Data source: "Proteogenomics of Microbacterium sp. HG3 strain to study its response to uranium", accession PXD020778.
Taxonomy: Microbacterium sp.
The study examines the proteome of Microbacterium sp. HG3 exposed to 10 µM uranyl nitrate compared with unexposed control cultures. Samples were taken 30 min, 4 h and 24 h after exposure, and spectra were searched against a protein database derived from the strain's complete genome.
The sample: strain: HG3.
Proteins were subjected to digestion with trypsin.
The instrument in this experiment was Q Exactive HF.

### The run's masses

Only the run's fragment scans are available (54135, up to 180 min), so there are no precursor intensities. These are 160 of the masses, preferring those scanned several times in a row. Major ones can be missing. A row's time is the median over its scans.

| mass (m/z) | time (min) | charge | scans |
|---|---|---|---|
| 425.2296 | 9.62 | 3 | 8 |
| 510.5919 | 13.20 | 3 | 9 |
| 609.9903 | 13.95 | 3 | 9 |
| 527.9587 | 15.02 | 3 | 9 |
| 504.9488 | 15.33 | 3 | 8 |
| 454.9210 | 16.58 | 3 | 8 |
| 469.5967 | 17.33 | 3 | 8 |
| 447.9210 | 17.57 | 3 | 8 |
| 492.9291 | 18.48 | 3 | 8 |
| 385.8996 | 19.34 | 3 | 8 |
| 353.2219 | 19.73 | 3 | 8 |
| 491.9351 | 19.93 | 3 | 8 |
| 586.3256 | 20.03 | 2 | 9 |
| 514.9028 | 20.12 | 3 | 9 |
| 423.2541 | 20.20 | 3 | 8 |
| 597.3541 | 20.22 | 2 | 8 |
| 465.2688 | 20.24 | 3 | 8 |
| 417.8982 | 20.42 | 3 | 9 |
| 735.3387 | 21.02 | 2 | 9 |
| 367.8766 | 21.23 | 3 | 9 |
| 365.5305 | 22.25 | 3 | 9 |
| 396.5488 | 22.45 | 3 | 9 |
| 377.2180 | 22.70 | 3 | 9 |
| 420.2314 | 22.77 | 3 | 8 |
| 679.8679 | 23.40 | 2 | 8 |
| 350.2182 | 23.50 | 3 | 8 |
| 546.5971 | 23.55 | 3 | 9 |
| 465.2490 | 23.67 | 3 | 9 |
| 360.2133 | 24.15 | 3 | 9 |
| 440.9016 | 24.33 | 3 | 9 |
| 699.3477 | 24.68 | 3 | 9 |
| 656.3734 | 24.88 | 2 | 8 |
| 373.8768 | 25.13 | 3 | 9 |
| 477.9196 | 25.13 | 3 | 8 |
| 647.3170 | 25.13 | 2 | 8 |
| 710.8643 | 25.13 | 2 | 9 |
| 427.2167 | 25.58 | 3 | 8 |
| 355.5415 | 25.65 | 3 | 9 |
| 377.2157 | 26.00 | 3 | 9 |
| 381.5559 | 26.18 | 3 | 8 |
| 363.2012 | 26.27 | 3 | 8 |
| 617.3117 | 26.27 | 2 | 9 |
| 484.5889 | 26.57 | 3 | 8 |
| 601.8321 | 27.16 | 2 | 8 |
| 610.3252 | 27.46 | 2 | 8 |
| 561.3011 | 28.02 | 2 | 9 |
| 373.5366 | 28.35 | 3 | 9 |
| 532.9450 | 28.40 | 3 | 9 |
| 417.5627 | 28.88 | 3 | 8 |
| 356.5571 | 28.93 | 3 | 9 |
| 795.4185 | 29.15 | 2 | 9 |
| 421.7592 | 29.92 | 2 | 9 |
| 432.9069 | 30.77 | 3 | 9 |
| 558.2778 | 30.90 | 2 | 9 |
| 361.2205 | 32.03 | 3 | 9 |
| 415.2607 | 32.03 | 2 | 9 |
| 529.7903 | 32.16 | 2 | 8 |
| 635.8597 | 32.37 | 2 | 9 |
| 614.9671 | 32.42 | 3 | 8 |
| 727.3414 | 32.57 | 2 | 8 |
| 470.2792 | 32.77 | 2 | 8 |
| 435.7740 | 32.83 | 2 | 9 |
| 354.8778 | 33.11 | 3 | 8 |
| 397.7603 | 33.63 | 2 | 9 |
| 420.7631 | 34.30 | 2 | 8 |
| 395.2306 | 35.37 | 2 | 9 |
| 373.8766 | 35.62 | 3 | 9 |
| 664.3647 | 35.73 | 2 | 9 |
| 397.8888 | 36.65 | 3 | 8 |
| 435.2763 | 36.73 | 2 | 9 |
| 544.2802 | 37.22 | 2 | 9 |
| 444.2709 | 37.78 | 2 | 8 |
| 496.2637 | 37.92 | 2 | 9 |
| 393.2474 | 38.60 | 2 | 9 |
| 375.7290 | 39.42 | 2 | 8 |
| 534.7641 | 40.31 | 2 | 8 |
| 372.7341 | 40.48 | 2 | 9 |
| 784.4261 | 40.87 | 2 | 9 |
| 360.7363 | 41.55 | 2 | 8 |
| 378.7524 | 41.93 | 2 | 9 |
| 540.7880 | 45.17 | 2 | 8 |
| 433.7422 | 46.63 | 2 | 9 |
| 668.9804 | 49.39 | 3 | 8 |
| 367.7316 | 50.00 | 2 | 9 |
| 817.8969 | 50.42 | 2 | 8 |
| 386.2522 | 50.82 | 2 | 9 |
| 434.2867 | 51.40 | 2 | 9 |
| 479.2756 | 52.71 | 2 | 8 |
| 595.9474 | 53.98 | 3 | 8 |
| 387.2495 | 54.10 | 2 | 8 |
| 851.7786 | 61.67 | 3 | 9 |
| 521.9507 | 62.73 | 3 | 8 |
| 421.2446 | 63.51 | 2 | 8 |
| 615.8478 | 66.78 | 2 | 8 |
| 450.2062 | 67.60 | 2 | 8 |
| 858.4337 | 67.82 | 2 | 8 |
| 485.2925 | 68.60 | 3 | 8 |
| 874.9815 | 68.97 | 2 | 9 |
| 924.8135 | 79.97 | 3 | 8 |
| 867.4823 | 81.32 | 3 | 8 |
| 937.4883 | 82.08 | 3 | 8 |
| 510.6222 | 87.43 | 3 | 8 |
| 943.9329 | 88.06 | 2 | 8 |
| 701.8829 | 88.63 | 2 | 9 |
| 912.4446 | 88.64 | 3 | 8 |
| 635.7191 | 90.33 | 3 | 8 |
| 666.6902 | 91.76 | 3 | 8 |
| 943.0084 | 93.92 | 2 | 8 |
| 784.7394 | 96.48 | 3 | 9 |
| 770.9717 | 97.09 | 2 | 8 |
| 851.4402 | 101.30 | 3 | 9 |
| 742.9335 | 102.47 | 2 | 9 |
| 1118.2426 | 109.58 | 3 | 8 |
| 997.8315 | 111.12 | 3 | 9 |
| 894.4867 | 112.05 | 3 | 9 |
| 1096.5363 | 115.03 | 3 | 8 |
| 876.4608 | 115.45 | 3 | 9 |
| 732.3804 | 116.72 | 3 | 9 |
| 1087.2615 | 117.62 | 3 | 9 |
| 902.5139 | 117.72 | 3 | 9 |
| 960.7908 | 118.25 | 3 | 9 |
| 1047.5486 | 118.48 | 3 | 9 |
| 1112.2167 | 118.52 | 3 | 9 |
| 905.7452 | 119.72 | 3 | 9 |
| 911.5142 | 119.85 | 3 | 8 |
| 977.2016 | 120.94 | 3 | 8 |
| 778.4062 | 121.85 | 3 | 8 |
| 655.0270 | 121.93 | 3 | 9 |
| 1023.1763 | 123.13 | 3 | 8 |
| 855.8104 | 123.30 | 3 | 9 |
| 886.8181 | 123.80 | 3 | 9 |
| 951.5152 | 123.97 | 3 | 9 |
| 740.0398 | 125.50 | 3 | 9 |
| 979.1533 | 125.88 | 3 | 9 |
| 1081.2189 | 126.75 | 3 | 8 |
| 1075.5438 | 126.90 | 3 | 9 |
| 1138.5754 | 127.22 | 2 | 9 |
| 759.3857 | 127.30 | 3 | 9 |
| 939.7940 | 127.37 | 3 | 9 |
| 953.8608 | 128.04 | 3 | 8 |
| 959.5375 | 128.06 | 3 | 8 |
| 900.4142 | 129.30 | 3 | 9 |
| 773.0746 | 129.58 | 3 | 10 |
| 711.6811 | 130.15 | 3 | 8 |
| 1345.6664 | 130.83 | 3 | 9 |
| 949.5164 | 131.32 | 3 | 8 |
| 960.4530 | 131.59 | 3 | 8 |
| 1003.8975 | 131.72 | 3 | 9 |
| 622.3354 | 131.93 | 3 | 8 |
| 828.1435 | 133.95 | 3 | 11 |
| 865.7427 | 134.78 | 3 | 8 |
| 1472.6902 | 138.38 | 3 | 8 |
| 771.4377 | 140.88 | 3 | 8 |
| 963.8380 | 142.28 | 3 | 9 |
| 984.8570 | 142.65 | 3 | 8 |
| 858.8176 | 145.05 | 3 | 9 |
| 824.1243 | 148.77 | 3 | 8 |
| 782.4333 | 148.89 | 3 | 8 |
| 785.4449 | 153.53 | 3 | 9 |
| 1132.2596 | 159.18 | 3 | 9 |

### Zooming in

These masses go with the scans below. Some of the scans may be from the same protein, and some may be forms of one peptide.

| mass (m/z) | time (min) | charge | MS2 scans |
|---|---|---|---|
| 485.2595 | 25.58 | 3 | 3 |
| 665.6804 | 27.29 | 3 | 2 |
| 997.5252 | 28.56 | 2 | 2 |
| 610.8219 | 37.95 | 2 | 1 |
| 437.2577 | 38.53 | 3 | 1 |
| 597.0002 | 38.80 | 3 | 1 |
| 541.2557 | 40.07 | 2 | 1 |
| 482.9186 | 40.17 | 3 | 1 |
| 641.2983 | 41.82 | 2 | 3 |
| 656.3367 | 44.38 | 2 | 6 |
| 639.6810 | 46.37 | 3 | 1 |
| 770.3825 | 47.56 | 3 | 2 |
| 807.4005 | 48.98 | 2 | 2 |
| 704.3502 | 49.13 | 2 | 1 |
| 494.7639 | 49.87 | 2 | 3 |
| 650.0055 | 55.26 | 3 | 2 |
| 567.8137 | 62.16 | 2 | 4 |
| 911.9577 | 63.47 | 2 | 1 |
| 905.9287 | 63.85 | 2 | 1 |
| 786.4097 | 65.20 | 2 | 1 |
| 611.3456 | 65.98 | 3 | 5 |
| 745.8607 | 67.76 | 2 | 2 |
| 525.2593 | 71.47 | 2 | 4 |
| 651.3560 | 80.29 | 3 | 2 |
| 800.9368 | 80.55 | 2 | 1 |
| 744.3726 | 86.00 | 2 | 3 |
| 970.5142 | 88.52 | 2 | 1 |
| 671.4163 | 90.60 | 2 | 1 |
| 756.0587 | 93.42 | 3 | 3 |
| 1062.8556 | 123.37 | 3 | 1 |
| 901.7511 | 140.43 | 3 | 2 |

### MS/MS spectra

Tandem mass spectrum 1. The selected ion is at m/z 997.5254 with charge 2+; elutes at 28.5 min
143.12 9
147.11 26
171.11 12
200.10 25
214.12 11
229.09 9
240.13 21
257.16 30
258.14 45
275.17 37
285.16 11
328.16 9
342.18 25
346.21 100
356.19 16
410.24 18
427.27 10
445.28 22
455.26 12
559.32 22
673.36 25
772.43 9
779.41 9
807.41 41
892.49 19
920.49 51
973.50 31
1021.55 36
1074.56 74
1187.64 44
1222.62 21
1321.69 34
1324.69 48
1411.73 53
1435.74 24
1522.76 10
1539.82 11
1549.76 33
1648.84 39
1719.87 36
Suggested sequence: VAGNLQSHLTSNVNNVAQK
Assignment confidence: high, 99%
Fragment matches: 143.12 is a2, 147.11 is y1, 171.11 is b2, 200.10 is internal AQ, 214.12 is internal NV, 229.09 is internal NN, 257.16 is y2-H2O, 258.14 is y2-NH3, 275.17 is y2, 285.16 is internal GNL, 328.16 is internal NVN, 342.18 is b4, 346.21 is y3, 445.28 is y4, 455.26 is b5, 559.32 is y5, 673.36 is y6, 772.43 is y7, 779.41 is a8, 807.41 is b8, 892.49 is a9, 920.49 is b9, 973.50 is y9, 1021.55 is b10, 1074.56 is y10, 1187.64 is y11, 1222.62 is b12, 1321.69 is b13, 1324.69 is y12, 1411.73 is y13, 1435.74 is b14, 1522.76 is y14-NH3, 1549.76 is b15, 1648.84 is b16, 1719.87 is b17

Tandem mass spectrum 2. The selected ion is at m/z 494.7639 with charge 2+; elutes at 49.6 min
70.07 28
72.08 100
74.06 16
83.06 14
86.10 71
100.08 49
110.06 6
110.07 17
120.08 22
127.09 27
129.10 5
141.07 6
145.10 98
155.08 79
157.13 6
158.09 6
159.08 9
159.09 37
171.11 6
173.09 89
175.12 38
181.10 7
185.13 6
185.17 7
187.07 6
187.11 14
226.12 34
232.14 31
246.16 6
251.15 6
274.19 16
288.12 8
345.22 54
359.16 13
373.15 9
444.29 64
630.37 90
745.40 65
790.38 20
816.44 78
Suggested sequence: ATADWVIGR
Assignment confidence: high, 99%
Fragment matches: 72.08 is immonium V, 74.06 is immonium T, 86.10 is immonium L/I, 145.10 is a2, 155.08 is b2-H2O, 158.09 is y1-NH3, 159.08 is internal AD-CO, 159.09 is immonium W, 171.11 is internal IG, 173.09 is b2, 175.12 is y1, 187.07 is internal AD, 226.12 is b3-H2O, 232.14 is y2, 288.12 is internal TAD, 345.22 is y3, 359.16 is b4, 373.15 is internal ADW, 444.29 is y4, 630.37 is y5, 745.40 is y6, 816.44 is y7

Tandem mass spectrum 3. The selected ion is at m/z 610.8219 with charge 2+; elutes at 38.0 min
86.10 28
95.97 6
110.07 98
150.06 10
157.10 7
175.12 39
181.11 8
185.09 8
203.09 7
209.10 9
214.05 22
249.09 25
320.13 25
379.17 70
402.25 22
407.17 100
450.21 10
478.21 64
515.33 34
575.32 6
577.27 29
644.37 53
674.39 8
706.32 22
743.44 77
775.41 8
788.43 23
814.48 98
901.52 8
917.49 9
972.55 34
Suggested sequence: [-17.0265]-QSAHAVEIGGIR
Assignment confidence: high, 99%
Source protein: Hydantoinase/oxoprolinase family protein (F6W70_11220, A0AAD3X1Y2, Microbacterium maritypicum)
Fragment matches: 86.10 is immonium L/I, 110.07 is immonium H, 175.12 is y1, 181.11 is internal AH-CO, 209.10 is internal AH, 379.17 is a4, 402.25 is y4, 407.17 is b4, 450.21 is a5, 478.21 is b5, 515.33 is y5, 577.27 is b6, 644.37 is y6, 706.32 is b7, 743.44 is y7, 814.48 is y8

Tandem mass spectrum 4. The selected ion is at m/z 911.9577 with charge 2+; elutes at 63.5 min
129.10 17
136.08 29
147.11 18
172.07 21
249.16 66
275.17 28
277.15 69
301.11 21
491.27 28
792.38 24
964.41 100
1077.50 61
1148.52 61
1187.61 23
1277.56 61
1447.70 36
Suggested sequence: LYVGLEAIGDADDKGMR
Assignment confidence: high, 99%
Source protein: Pyruvate carboxylase (F6W70_10440, A0AAD3X5Q4, Microbacterium maritypicum)
Fragment matches: 136.08 is immonium Y, 249.16 is a2, 277.15 is b2, 491.27 is y4, 792.38 is y7, 964.41 is y9, 1077.50 is y10, 1148.52 is y11, 1277.56 is y12, 1447.70 is y14

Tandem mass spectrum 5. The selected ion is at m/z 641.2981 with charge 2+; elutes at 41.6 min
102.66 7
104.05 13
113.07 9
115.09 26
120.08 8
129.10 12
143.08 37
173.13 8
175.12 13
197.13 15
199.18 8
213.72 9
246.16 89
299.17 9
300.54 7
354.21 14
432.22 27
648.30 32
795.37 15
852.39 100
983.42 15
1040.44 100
Suggested sequence: AAVGMGFTDADAR
Assignment confidence: high, 99%
Fragment matches: 104.05 is immonium M, 115.09 is a2, 120.08 is immonium F, 143.08 is b2, 175.12 is y1, 246.16 is y2, 299.17 is b4, 432.22 is y4, 648.30 is y6, 795.37 is y7, 852.39 is y8, 983.42 is y9, 1040.44 is y10

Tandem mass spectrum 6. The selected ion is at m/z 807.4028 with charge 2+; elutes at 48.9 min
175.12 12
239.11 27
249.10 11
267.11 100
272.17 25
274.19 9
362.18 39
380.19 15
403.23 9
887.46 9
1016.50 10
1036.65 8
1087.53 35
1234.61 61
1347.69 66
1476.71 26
Suggested sequence: HEIFAELQQDEVR
Assignment confidence: high, 99%
Fragment matches: 175.12 is y1, 239.11 is a2, 249.10 is b2-H2O, 267.11 is b2, 274.19 is y2, 362.18 is b3-H2O, 380.19 is b3, 403.23 is y3, 887.46 is y7, 1016.50 is y8, 1087.53 is y9, 1234.61 is y10, 1347.69 is y11, 1476.71 is y12

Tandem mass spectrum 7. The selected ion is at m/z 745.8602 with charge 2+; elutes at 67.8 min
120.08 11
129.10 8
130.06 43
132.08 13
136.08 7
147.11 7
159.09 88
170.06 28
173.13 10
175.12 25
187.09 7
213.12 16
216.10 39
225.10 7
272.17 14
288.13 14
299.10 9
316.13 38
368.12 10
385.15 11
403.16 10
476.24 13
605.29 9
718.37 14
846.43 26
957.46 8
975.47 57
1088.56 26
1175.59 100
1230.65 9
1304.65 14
Suggested sequence: WESIEQIEETAR
Assignment confidence: high, 99%
Fragment matches: 159.09 is immonium W, 175.12 is y1, 288.13 is a2, 316.13 is b2, 385.15 is b3-H2O, 403.16 is b3, 476.24 is y4, 605.29 is y5, 718.37 is y6, 846.43 is y7, 957.46 is y8-H2O, 975.47 is y8, 1088.56 is y9, 1175.59 is y10, 1304.65 is y11

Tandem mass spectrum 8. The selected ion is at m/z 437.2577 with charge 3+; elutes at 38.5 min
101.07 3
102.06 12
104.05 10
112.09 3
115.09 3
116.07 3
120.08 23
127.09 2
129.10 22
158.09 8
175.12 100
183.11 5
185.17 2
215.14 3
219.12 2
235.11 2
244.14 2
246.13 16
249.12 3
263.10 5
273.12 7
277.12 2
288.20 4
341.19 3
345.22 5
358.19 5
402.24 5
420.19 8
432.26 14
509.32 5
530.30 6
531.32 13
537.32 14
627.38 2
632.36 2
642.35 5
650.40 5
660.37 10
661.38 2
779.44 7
Suggested sequence: SRPPVLEVSGLR
Assignment confidence: high, 99%
Fragment matches: 102.06 is immonium E, 112.09 is immonium R-NH3, 158.09 is y1-NH3, 175.12 is y1, 244.14 is b2, 288.20 is y2, 341.19 is b3, 345.22 is y3, 432.26 is y4, 509.32 is a5, 531.32 is y5, 537.32 is b5, 642.35 is y6-H2O, 650.40 is b6, 660.37 is y6, 779.44 is b7

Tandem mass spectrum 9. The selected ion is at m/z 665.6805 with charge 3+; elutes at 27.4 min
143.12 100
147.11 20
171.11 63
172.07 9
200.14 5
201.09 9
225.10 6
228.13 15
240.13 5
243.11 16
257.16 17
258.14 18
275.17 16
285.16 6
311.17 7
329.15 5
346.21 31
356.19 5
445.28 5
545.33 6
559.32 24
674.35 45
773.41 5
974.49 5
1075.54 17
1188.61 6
Relative to scan 1, this peptide measures about 0.98 Da heavier. Shared peaks include that scan's b2, y1, y2, y3, y4 and y5. Shifted by that mass: that scan's y6 to 674.35, y7 to 773.41, y9 to 974.49, y10 to 1075.54, y11 to 1188.61.
Suggested sequence: VAGNLQSHLTSNVN[+0.9840]NVAQK
Assignment confidence: fairly high, 90%
Alternatives: VAGNLQSHLTSNVNN[+0.9840]VAQK - very low, 5%
Same sequence; the site is what is uncertain.
Fragment matches, taking the likeliest candidate: 143.12 is a2, 147.11 is y1, 171.11 is b2, 172.07 is internal GN, 200.14 is a3, 225.10 is internal SH, 228.13 is b3, 243.11 is internal AGN, 257.16 is y2-H2O, 258.14 is y2-NH3, 275.17 is y2, 285.16 is internal GNL, 329.15 is internal NVN[+0.9840], 346.21 is y3, 356.19 is internal NLQ, 445.28 is y4, 559.32 is y5, 674.35 is y6, 773.41 is y7, 974.49 is y9, 1075.54 is y10, 1188.61 is y11

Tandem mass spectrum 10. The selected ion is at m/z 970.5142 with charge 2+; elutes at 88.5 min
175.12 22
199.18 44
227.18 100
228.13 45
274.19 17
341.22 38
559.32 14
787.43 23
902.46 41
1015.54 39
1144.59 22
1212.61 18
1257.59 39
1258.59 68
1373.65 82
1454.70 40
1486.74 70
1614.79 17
Suggested sequence: ILVQLNDELDVEGVEVR
Assignment confidence: fairly high, 90%
Fragment matches: 175.12 is y1, 199.18 is a2, 227.18 is b2, 228.13 is internal VQ, 274.19 is y2, 341.22 is internal LVQ, 559.32 is y5, 787.43 is y7, 902.46 is y8, 1015.54 is y9, 1144.59 is y10, 1373.65 is y12, 1486.74 is y13, 1614.79 is y14

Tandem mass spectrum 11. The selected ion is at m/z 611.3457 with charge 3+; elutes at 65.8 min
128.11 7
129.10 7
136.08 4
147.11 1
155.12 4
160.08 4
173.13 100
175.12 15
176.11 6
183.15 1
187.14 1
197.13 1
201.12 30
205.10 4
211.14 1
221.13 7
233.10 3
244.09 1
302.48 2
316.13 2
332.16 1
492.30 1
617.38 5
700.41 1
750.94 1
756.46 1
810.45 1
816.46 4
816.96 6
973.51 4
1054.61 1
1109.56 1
Suggested sequence: TVMTTLNGQLRPVFVR
Assignment confidence: fairly high, 90%
Source protein: Pyruvate carboxylase (F6W70_10440, A0AAD3X5Q4, Microbacterium maritypicum)
Fragment matches: 173.13 is a2, 175.12 is y1, 197.13 is internal PV, 201.12 is b2, 205.10 is internal MT-CO, 233.10 is internal MT, 332.16 is b3, 617.38 is y5, 700.41 is y12++, 750.94 is y13++, 756.46 is y6-NH3, 816.46 is y14++, 816.96 is y14++ iso1, 1054.61 is y9-NH3

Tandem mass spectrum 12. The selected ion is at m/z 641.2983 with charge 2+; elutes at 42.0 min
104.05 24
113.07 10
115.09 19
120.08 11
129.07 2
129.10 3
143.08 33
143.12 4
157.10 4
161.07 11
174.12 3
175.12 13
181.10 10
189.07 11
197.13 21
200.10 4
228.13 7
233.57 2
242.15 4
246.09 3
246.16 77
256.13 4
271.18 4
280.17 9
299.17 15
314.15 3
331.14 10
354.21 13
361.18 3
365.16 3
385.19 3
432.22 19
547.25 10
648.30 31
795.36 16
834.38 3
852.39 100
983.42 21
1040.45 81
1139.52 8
Same precursor as scan 5 and at about the same time. The peaks in common include scan 5's y1, y2, y4, y6, y7, y8, y9 and y10.
Suggested sequence: AAVGMGFTDADAR
Assignment confidence: high, 99%
Fragment matches: 104.05 is immonium M, 115.09 is a2, 120.08 is immonium F, 129.10 is internal VG-CO, 143.08 is b2, 157.10 is internal VG, 161.07 is internal GM-CO, 175.12 is y1, 189.07 is internal GM, 228.13 is internal AVG, 242.15 is b3, 246.09 is internal GMG, 246.16 is y2, 271.18 is a4, 299.17 is b4, 361.18 is y3, 432.22 is y4, 547.25 is y5, 648.30 is y6, 795.36 is y7, 834.38 is y8-H2O, 852.39 is y8, 983.42 is y9, 1040.45 is y10, 1139.52 is y11

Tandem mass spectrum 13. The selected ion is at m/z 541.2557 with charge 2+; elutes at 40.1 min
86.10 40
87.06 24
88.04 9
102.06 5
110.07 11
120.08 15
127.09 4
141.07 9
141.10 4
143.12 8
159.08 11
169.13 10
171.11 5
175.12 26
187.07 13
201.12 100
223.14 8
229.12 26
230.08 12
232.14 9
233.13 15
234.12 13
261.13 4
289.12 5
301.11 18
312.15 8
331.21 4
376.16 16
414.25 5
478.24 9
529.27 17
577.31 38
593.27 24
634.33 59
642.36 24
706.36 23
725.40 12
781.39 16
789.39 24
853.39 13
Suggested sequence: DIM[+15.9949]IDM[+15.9949]VGR
Assignment confidence: fairly high, 85%
Alternatives: DLM[+15.9949]LDM[+15.9949]VGR - very low, 10%
Mass alone cannot separate the I and L versions.
Fragment matches, taking the likeliest candidate: 86.10 is immonium L/I, 88.04 is a1, 175.12 is y1, 201.12 is a2, 229.12 is b2, 232.14 is y2, 233.13 is internal IM[+15.9949]-CO, 261.13 is internal IM[+15.9949], 312.15 is b3-CH4SO, 331.21 is y3, 376.16 is b3, 414.25 is y4-CH4SO, 478.24 is y4, 529.27 is y5-CH4SO, 593.27 is y5, 642.36 is y6-CH4SO, 706.36 is y6, 789.39 is y7-CH4SO, 853.39 is y7

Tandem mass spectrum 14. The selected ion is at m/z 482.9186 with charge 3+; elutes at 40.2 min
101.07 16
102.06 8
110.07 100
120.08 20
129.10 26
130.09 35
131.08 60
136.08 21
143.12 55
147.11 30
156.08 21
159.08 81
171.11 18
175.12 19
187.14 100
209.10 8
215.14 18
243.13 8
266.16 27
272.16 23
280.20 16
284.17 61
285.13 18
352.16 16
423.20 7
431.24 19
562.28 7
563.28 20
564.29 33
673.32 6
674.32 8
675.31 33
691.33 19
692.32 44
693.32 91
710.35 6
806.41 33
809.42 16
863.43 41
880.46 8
Suggested sequence: TIVDHAVAEYTAR isolated at M+1
Assignment confidence: medium, 80%
Source protein: Spermidine/putrescine ABC transporter substrate-binding protein (RSA3_05900, A0A147F9E3, Microbacterium testaceum), if the peptide is right
Fragment matches: 102.06 is immonium E, 110.07 is immonium H, 136.08 is immonium Y, 175.12 is y1, 187.14 is a2, 215.14 is b2, 352.16 is internal VDH, 423.20 is internal VDHA, 693.32 is y6-NH3, 710.35 is y6, 809.42 is y7, 863.43 is y8-NH3, 880.46 is y8

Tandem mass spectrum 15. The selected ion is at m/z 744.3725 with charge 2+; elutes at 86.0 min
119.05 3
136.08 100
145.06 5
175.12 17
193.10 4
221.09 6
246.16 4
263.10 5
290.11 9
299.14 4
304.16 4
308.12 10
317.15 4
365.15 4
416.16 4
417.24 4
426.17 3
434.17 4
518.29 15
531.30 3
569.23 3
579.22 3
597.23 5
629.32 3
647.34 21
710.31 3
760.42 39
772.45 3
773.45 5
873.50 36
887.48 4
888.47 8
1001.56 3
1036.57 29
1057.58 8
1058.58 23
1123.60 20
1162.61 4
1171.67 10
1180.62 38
Suggested sequence: SGYGSYLLETLER
Assignment confidence: high, 99%
Fragment matches: 136.08 is immonium Y, 145.06 is b2, 175.12 is y1, 193.10 is internal GY-CO, 221.09 is internal GY, 290.11 is b3-H2O, 304.16 is y2, 308.12 is b3, 365.15 is b4, 417.24 is y3, 434.17 is b5-H2O, 518.29 is y4, 597.23 is b6-H2O, 629.32 is y5-H2O, 647.34 is y5, 710.31 is b7-H2O, 760.42 is y6, 873.50 is y7, 1036.57 is y8, 1123.60 is y9, 1162.61 is y10-H2O, 1180.62 is y10

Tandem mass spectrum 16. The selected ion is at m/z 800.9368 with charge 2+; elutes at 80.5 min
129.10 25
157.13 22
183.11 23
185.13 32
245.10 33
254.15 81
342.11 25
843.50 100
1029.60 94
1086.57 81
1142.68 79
Suggested sequence: M[+15.9949]PDVLSVGLGGGTIIR
Assignment confidence: fairly high, 90%
Source protein: Hydantoinase/oxoprolinase family protein (F6W70_11220, A0AAD3X1Y2, Microbacterium maritypicum)
Fragment matches: 245.10 is b2, 342.11 is b3-H2O, 843.50 is y9, 1029.60 is y11, 1142.68 is y12

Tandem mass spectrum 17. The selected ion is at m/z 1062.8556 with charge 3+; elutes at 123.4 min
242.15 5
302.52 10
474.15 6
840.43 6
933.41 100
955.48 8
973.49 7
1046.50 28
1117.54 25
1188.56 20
Suggested sequence: TATLDESLAALQVIADDGDVAALPTC[+57.0215]DVADR
Assignment confidence: low, 60%
Fragment matches: 242.15 is internal LQ, 933.41 is y8, 955.48 is b10-H2O, 973.49 is b10, 1046.50 is y9, 1117.54 is y10, 1188.56 is y11

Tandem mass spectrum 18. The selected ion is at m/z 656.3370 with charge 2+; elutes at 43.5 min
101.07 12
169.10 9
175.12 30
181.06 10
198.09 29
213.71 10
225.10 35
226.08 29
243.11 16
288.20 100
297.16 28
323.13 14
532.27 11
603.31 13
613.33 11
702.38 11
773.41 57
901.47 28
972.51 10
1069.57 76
Suggested sequence: QNPAQAVAEDIR
Assignment confidence: high, 99%
Source protein: Transporter (MLI01_23500, A0A4Y4B6H5, Microbacterium maritypicum)
Fragment matches: 101.07 is a1, 169.10 is internal PA, 175.12 is y1, 225.10 is b2-H2O, 226.08 is b2-NH3, 243.11 is b2, 288.20 is y2, 297.16 is internal PAQ, 323.13 is b3-NH3, 532.27 is y4, 603.31 is y5, 702.38 is y6, 773.41 is y7, 901.47 is y8, 972.51 is y9, 1069.57 is y10

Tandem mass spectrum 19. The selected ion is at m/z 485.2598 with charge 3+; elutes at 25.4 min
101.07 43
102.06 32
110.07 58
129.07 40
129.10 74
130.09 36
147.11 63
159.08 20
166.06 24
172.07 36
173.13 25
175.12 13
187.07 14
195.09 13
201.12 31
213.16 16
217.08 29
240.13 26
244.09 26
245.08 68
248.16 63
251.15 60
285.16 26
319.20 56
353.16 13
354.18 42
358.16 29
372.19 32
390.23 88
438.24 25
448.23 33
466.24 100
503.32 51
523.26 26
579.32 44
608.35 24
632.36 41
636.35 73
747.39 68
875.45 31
Suggested sequence: IHGSALGADELAATK
Assignment confidence: high, 99%
Fragment matches: 101.07 is internal GA-CO, 102.06 is immonium E, 110.07 is immonium H, 129.07 is internal GA, 129.10 is y1-H2O, 130.09 is y1-NH3, 147.11 is y1, 159.08 is internal SA, 187.07 is internal AD, 195.09 is internal HG, 217.08 is internal DE-CO, 244.09 is internal GAD, 245.08 is internal DE, 248.16 is y2, 251.15 is b2, 319.20 is y3, 353.16 is internal HGSA, 358.16 is internal DEL, 390.23 is y4, 438.24 is a5, 448.23 is b5-H2O, 466.24 is b5, 503.32 is y5, 579.32 is b6, 608.35 is a7, 632.36 is y6, 636.35 is b7, 747.39 is y7, 875.45 is y9

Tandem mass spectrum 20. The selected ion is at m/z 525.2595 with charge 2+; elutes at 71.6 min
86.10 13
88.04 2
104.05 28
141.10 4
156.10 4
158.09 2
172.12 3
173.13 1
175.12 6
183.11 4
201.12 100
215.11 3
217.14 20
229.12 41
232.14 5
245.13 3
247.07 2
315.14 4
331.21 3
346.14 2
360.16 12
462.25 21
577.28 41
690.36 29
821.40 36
Compared with scan 13, the neutral mass is about 31.99 Da lighter. The peaks in common include scan 13's b2, y1, y2 and y3. Shifted by that mass: scan 13's y7 to 821.40.
Suggested sequence: DIMIDMVGR
Assignment confidence: fairly high, 85%
Alternatives: DLMLDMVGR - very low, 10%
Mass alone cannot separate the I and L versions.
Fragment matches, taking the likeliest candidate: 86.10 is immonium L/I, 88.04 is a1, 104.05 is immonium M, 158.09 is y1-NH3, 175.12 is y1, 201.12 is a2, 215.11 is y2-NH3, 217.14 is internal IM-CO, 229.12 is b2, 232.14 is y2, 245.13 is internal IM, 247.07 is internal DM, 331.21 is y3, 346.14 is internal DMV, 360.16 is b3, 462.25 is y4, 577.28 is y5, 690.36 is y6, 821.40 is y7

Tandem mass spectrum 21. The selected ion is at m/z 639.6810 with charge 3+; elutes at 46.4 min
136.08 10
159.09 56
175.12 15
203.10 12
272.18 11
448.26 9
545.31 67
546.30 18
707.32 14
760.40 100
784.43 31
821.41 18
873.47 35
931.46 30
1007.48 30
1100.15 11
Suggested sequence: LRDITANM[+15.9949]LISQPSVSR
Assignment confidence: medium, 80%
Alternatives: LRDITSNMLISQPSVSR - very low, 10%
The fragments do not clearly separate these candidates.
Fragment matches, taking the likeliest candidate: 175.12 is y1, 545.31 is y5, 760.40 is y7, 784.43 is b7, 873.47 is y8, 931.46 is b8

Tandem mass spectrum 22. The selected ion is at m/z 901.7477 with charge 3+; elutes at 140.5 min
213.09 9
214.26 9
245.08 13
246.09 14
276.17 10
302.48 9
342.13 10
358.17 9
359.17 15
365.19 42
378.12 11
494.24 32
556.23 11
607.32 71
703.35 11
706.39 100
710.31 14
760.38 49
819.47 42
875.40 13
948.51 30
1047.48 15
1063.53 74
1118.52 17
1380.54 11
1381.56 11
Suggested sequence: no peptide assigned

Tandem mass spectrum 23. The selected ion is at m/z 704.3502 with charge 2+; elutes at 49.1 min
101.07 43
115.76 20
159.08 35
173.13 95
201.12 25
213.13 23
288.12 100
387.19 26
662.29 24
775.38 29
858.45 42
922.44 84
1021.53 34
Suggested sequence: TGEVVFIEM[+15.9949]NPR
Assignment confidence: high, 99%
Source protein: Pyruvate carboxylase (F6W70_10440, A0AAD3X5Q4, Microbacterium maritypicum)
Fragment matches: 159.08 is b2, 288.12 is b3, 387.19 is b4, 662.29 is y5, 775.38 is y6, 858.45 is y7-CH4SO, 922.44 is y7, 1021.53 is y8

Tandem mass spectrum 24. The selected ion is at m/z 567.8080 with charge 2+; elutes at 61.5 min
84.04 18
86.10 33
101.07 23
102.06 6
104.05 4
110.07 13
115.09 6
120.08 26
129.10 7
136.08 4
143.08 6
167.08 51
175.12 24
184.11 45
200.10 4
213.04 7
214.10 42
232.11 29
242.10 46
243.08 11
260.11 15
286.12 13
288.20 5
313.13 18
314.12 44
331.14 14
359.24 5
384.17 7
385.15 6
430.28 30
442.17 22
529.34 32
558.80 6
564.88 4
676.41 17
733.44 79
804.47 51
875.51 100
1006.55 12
Suggested sequence: QMAAGFVAALR
Assignment confidence: high, 99%
Source protein: Hydantoinase/oxoprolinase family protein (F6W70_11220, A0AAD3X1Y2, Microbacterium maritypicum)
Fragment matches: 84.04 is immonium Q-NH3, 86.10 is immonium L/I, 101.07 is a1, 104.05 is immonium M, 115.09 is internal AA-CO, 120.08 is immonium F, 143.08 is internal AA, 175.12 is y1, 200.10 is internal AAG, 232.11 is a2, 242.10 is b2-H2O, 243.08 is b2-NH3, 260.11 is b2, 288.20 is y2, 313.13 is b3-H2O, 314.12 is b3-NH3, 331.14 is b3, 359.24 is y3, 384.17 is b4-H2O, 385.15 is b4-NH3, 430.28 is y4, 442.17 is b5-NH3, 529.34 is y5, 558.80 is p-H2O++, 676.41 is y6, 733.44 is y7, 804.47 is y8, 875.51 is y9, 1006.55 is y10

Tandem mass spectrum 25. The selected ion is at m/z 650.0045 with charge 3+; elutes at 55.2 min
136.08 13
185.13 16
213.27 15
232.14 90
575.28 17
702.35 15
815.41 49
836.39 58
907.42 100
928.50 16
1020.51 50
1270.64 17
Suggested sequence: AAIGEHVHLLAGGFEVDGR
Assignment confidence: fairly high, 90%
Fragment matches: 185.13 is internal AI, 232.14 is y2, 575.28 is y5, 815.41 is b8, 836.39 is y8, 907.42 is y9, 928.50 is b9, 1020.51 is y10, 1270.64 is y12

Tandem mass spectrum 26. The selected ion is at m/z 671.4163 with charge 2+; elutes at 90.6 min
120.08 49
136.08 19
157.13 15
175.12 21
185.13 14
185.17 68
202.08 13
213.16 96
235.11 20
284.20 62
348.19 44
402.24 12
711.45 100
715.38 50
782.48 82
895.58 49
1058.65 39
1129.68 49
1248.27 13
Suggested sequence: VLAYIAPVLLGGR
Assignment confidence: high, 99%
Fragment matches: 136.08 is immonium Y, 157.13 is internal LA-CO, 175.12 is y1, 185.13 is internal LA, 185.17 is a2, 213.16 is b2, 235.11 is internal AY, 284.20 is b3, 348.19 is internal LAY, 402.24 is y4, 711.45 is y7, 782.48 is y8, 895.58 is y9, 1058.65 is y10, 1129.68 is y11

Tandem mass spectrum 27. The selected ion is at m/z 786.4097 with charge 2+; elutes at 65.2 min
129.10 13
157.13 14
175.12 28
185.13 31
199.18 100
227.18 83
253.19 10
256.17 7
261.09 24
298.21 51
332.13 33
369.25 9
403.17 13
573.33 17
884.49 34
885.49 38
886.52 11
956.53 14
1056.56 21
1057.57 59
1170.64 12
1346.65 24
Suggested sequence: MEAAITAPVDGVIER
Assignment confidence: high, 99%
Source protein: Pyruvate carboxylase (F6W70_10440, A0AAD3X5Q4, Microbacterium maritypicum)
Fragment matches: 175.12 is y1, 261.09 is b2, 332.13 is b3, 403.17 is b4, 573.33 is y5, 884.49 is y8, 885.49 is y8 iso1, 1056.56 is y10

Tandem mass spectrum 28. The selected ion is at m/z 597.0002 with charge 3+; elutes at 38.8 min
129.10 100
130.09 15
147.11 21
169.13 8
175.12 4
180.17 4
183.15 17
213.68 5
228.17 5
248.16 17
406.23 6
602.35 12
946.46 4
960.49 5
Suggested sequence: KVFGERIDEIPVSATK
Assignment confidence: fairly high, 90%
Fragment matches: 129.10 is y1-H2O, 130.09 is y1-NH3, 147.11 is y1, 228.17 is b2, 248.16 is y2, 406.23 is y4, 602.35 is y6

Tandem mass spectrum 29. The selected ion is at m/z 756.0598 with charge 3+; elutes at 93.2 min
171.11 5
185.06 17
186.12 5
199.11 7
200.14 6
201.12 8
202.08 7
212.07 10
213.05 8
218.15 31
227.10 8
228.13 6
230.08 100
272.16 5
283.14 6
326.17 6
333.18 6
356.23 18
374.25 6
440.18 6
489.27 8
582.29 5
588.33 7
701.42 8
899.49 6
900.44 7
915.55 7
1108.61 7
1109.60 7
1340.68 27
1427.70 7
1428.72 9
Suggested sequence: DNIGGVGLLSPELTKEFYDAK
Assignment confidence: fairly high, 90%
Fragment matches: 171.11 is internal IG, 199.11 is internal PE-CO, 200.14 is y2-H2O, 201.12 is y2-NH3, 202.08 is a2, 212.07 is b2-H2O, 213.05 is b2-NH3, 218.15 is y2, 227.10 is internal PE, 228.13 is internal NI, 230.08 is b2, 333.18 is y3, 440.18 is b5-NH3, 900.44 is y7, 1340.68 is y11, 1427.70 is y12

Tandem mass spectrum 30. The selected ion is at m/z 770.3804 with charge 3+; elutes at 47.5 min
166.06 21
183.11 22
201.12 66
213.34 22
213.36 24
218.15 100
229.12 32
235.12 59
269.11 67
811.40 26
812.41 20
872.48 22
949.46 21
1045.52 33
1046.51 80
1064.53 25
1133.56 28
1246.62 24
Suggested sequence: LDGGTVHQGAQISPHFDSMLAK
Assignment confidence: low, 60%
Source protein: Pyruvate carboxylase (F6W70_10440, A0AAD3X5Q4, Microbacterium maritypicum), if the peptide is right
Fragment matches: 201.12 is a2, 218.15 is y2, 229.12 is b2, 235.12 is internal PH, 811.40 is y7, 1045.52 is y9, 1046.51 is b20++, 1064.53 is b11, 1246.62 is b13-H2O

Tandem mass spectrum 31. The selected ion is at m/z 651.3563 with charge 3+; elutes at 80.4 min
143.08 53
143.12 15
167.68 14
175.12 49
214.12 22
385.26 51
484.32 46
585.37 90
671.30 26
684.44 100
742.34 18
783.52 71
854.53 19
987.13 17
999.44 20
Suggested sequence: AAAAEDAAAAADVAVVTVPLR
Assignment confidence: high, 99%
Fragment matches: 143.08 is b2, 175.12 is y1, 214.12 is b3, 385.26 is y3, 484.32 is y4, 585.37 is y5, 671.30 is b8, 684.44 is y6, 742.34 is b9, 783.52 is y7, 999.44 is b12

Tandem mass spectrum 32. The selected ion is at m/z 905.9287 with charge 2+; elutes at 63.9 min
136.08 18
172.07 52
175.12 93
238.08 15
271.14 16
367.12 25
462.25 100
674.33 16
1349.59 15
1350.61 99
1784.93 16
Suggested sequence: GNVETFFGERPDTWR
Assignment confidence: fairly high, 90%
Fragment matches: 172.07 is b2, 175.12 is y1, 271.14 is b3, 462.25 is y3, 674.33 is y5, 1349.59 is b12

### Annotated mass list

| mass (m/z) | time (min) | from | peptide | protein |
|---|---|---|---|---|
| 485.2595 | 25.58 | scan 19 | IHGSALGADELAATK | - |
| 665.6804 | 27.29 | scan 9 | VAGNLQSHLTSNVN[+0.9840]NVAQK (site uncertain) | - |
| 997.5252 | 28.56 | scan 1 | VAGNLQSHLTSNVNNVAQK | - |
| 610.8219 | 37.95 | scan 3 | [-17.0265]-QSAHAVEIGGIR | Hydantoinase/oxoprolinase family protein (A0AAD3X1Y2) |
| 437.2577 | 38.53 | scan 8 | SRPPVLEVSGLR | - |
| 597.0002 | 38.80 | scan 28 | KVFGERIDEIPVSATK | - |
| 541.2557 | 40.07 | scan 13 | DIM[+15.9949]IDM[+15.9949]VGR | - |
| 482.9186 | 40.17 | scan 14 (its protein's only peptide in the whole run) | TIVDHAVAEYTAR isolated at M+1 (uncertain) | Spermidine/putrescine ABC transporter substrate-binding protein (A0A147F9E3), if the peptide is right (rests on one peptide) |
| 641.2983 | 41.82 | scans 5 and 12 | AAVGMGFTDADAR | - |
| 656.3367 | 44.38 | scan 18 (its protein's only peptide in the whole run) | QNPAQAVAEDIR | Transporter (A0A4Y4B6H5) (rests on one peptide) |
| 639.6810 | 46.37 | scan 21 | LRDITANM[+15.9949]LISQPSVSR (uncertain) | - |
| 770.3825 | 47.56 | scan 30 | LDGGTVHQGAQISPHFDSMLAK (uncertain) | Pyruvate carboxylase (A0AAD3X5Q4), if the peptide is right |
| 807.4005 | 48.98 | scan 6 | HEIFAELQQDEVR | - |
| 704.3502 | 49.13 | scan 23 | TGEVVFIEM[+15.9949]NPR | Pyruvate carboxylase (A0AAD3X5Q4) |
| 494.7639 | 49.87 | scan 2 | ATADWVIGR | - |
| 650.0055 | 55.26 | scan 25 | AAIGEHVHLLAGGFEVDGR | - |
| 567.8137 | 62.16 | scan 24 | QMAAGFVAALR | Hydantoinase/oxoprolinase family protein (A0AAD3X1Y2) |
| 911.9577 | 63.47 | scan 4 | LYVGLEAIGDADDKGMR | Pyruvate carboxylase (A0AAD3X5Q4) |
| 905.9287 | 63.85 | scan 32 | GNVETFFGERPDTWR | - |
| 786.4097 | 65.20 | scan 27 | MEAAITAPVDGVIER | Pyruvate carboxylase (A0AAD3X5Q4) |
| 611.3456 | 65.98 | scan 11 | TVMTTLNGQLRPVFVR | Pyruvate carboxylase (A0AAD3X5Q4) |
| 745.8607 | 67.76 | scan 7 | WESIEQIEETAR | - |
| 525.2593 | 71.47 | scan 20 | DIMIDMVGR | - |
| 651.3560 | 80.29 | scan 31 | AAAAEDAAAAADVAVVTVPLR | - |
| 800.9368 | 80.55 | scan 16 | M[+15.9949]PDVLSVGLGGGTIIR | Hydantoinase/oxoprolinase family protein (A0AAD3X1Y2) |
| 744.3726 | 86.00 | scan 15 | SGYGSYLLETLER | - |
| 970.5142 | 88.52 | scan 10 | ILVQLNDELDVEGVEVR | - |
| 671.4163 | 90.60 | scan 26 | VLAYIAPVLLGGR | - |
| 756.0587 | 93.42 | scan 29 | DNIGGVGLLSPELTKEFYDAK | - |
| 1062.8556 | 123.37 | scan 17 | TATLDESLAALQVIADDGDVAALPTC[+57.0215]DVADR (uncertain) | - |
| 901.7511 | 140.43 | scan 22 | not assigned | - |

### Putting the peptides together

- Scans 3, 16 and 24: 3 peptides of Hydantoinase/oxoprolinase family protein (F6W70_11220, A0AAD3X1Y2, Microbacterium maritypicum). These scans cover residues 210-220, 293-304 and 309-324 of its 516 residues.
- Scans 4, 11, 23 and 27: 4 peptides of Pyruvate carboxylase (F6W70_10440, A0AAD3X5Q4, Microbacterium maritypicum). These scans cover residues 285-296, 1013-1045 and 1099-1113 of its 1135 residues. Scan 30 may belong here too.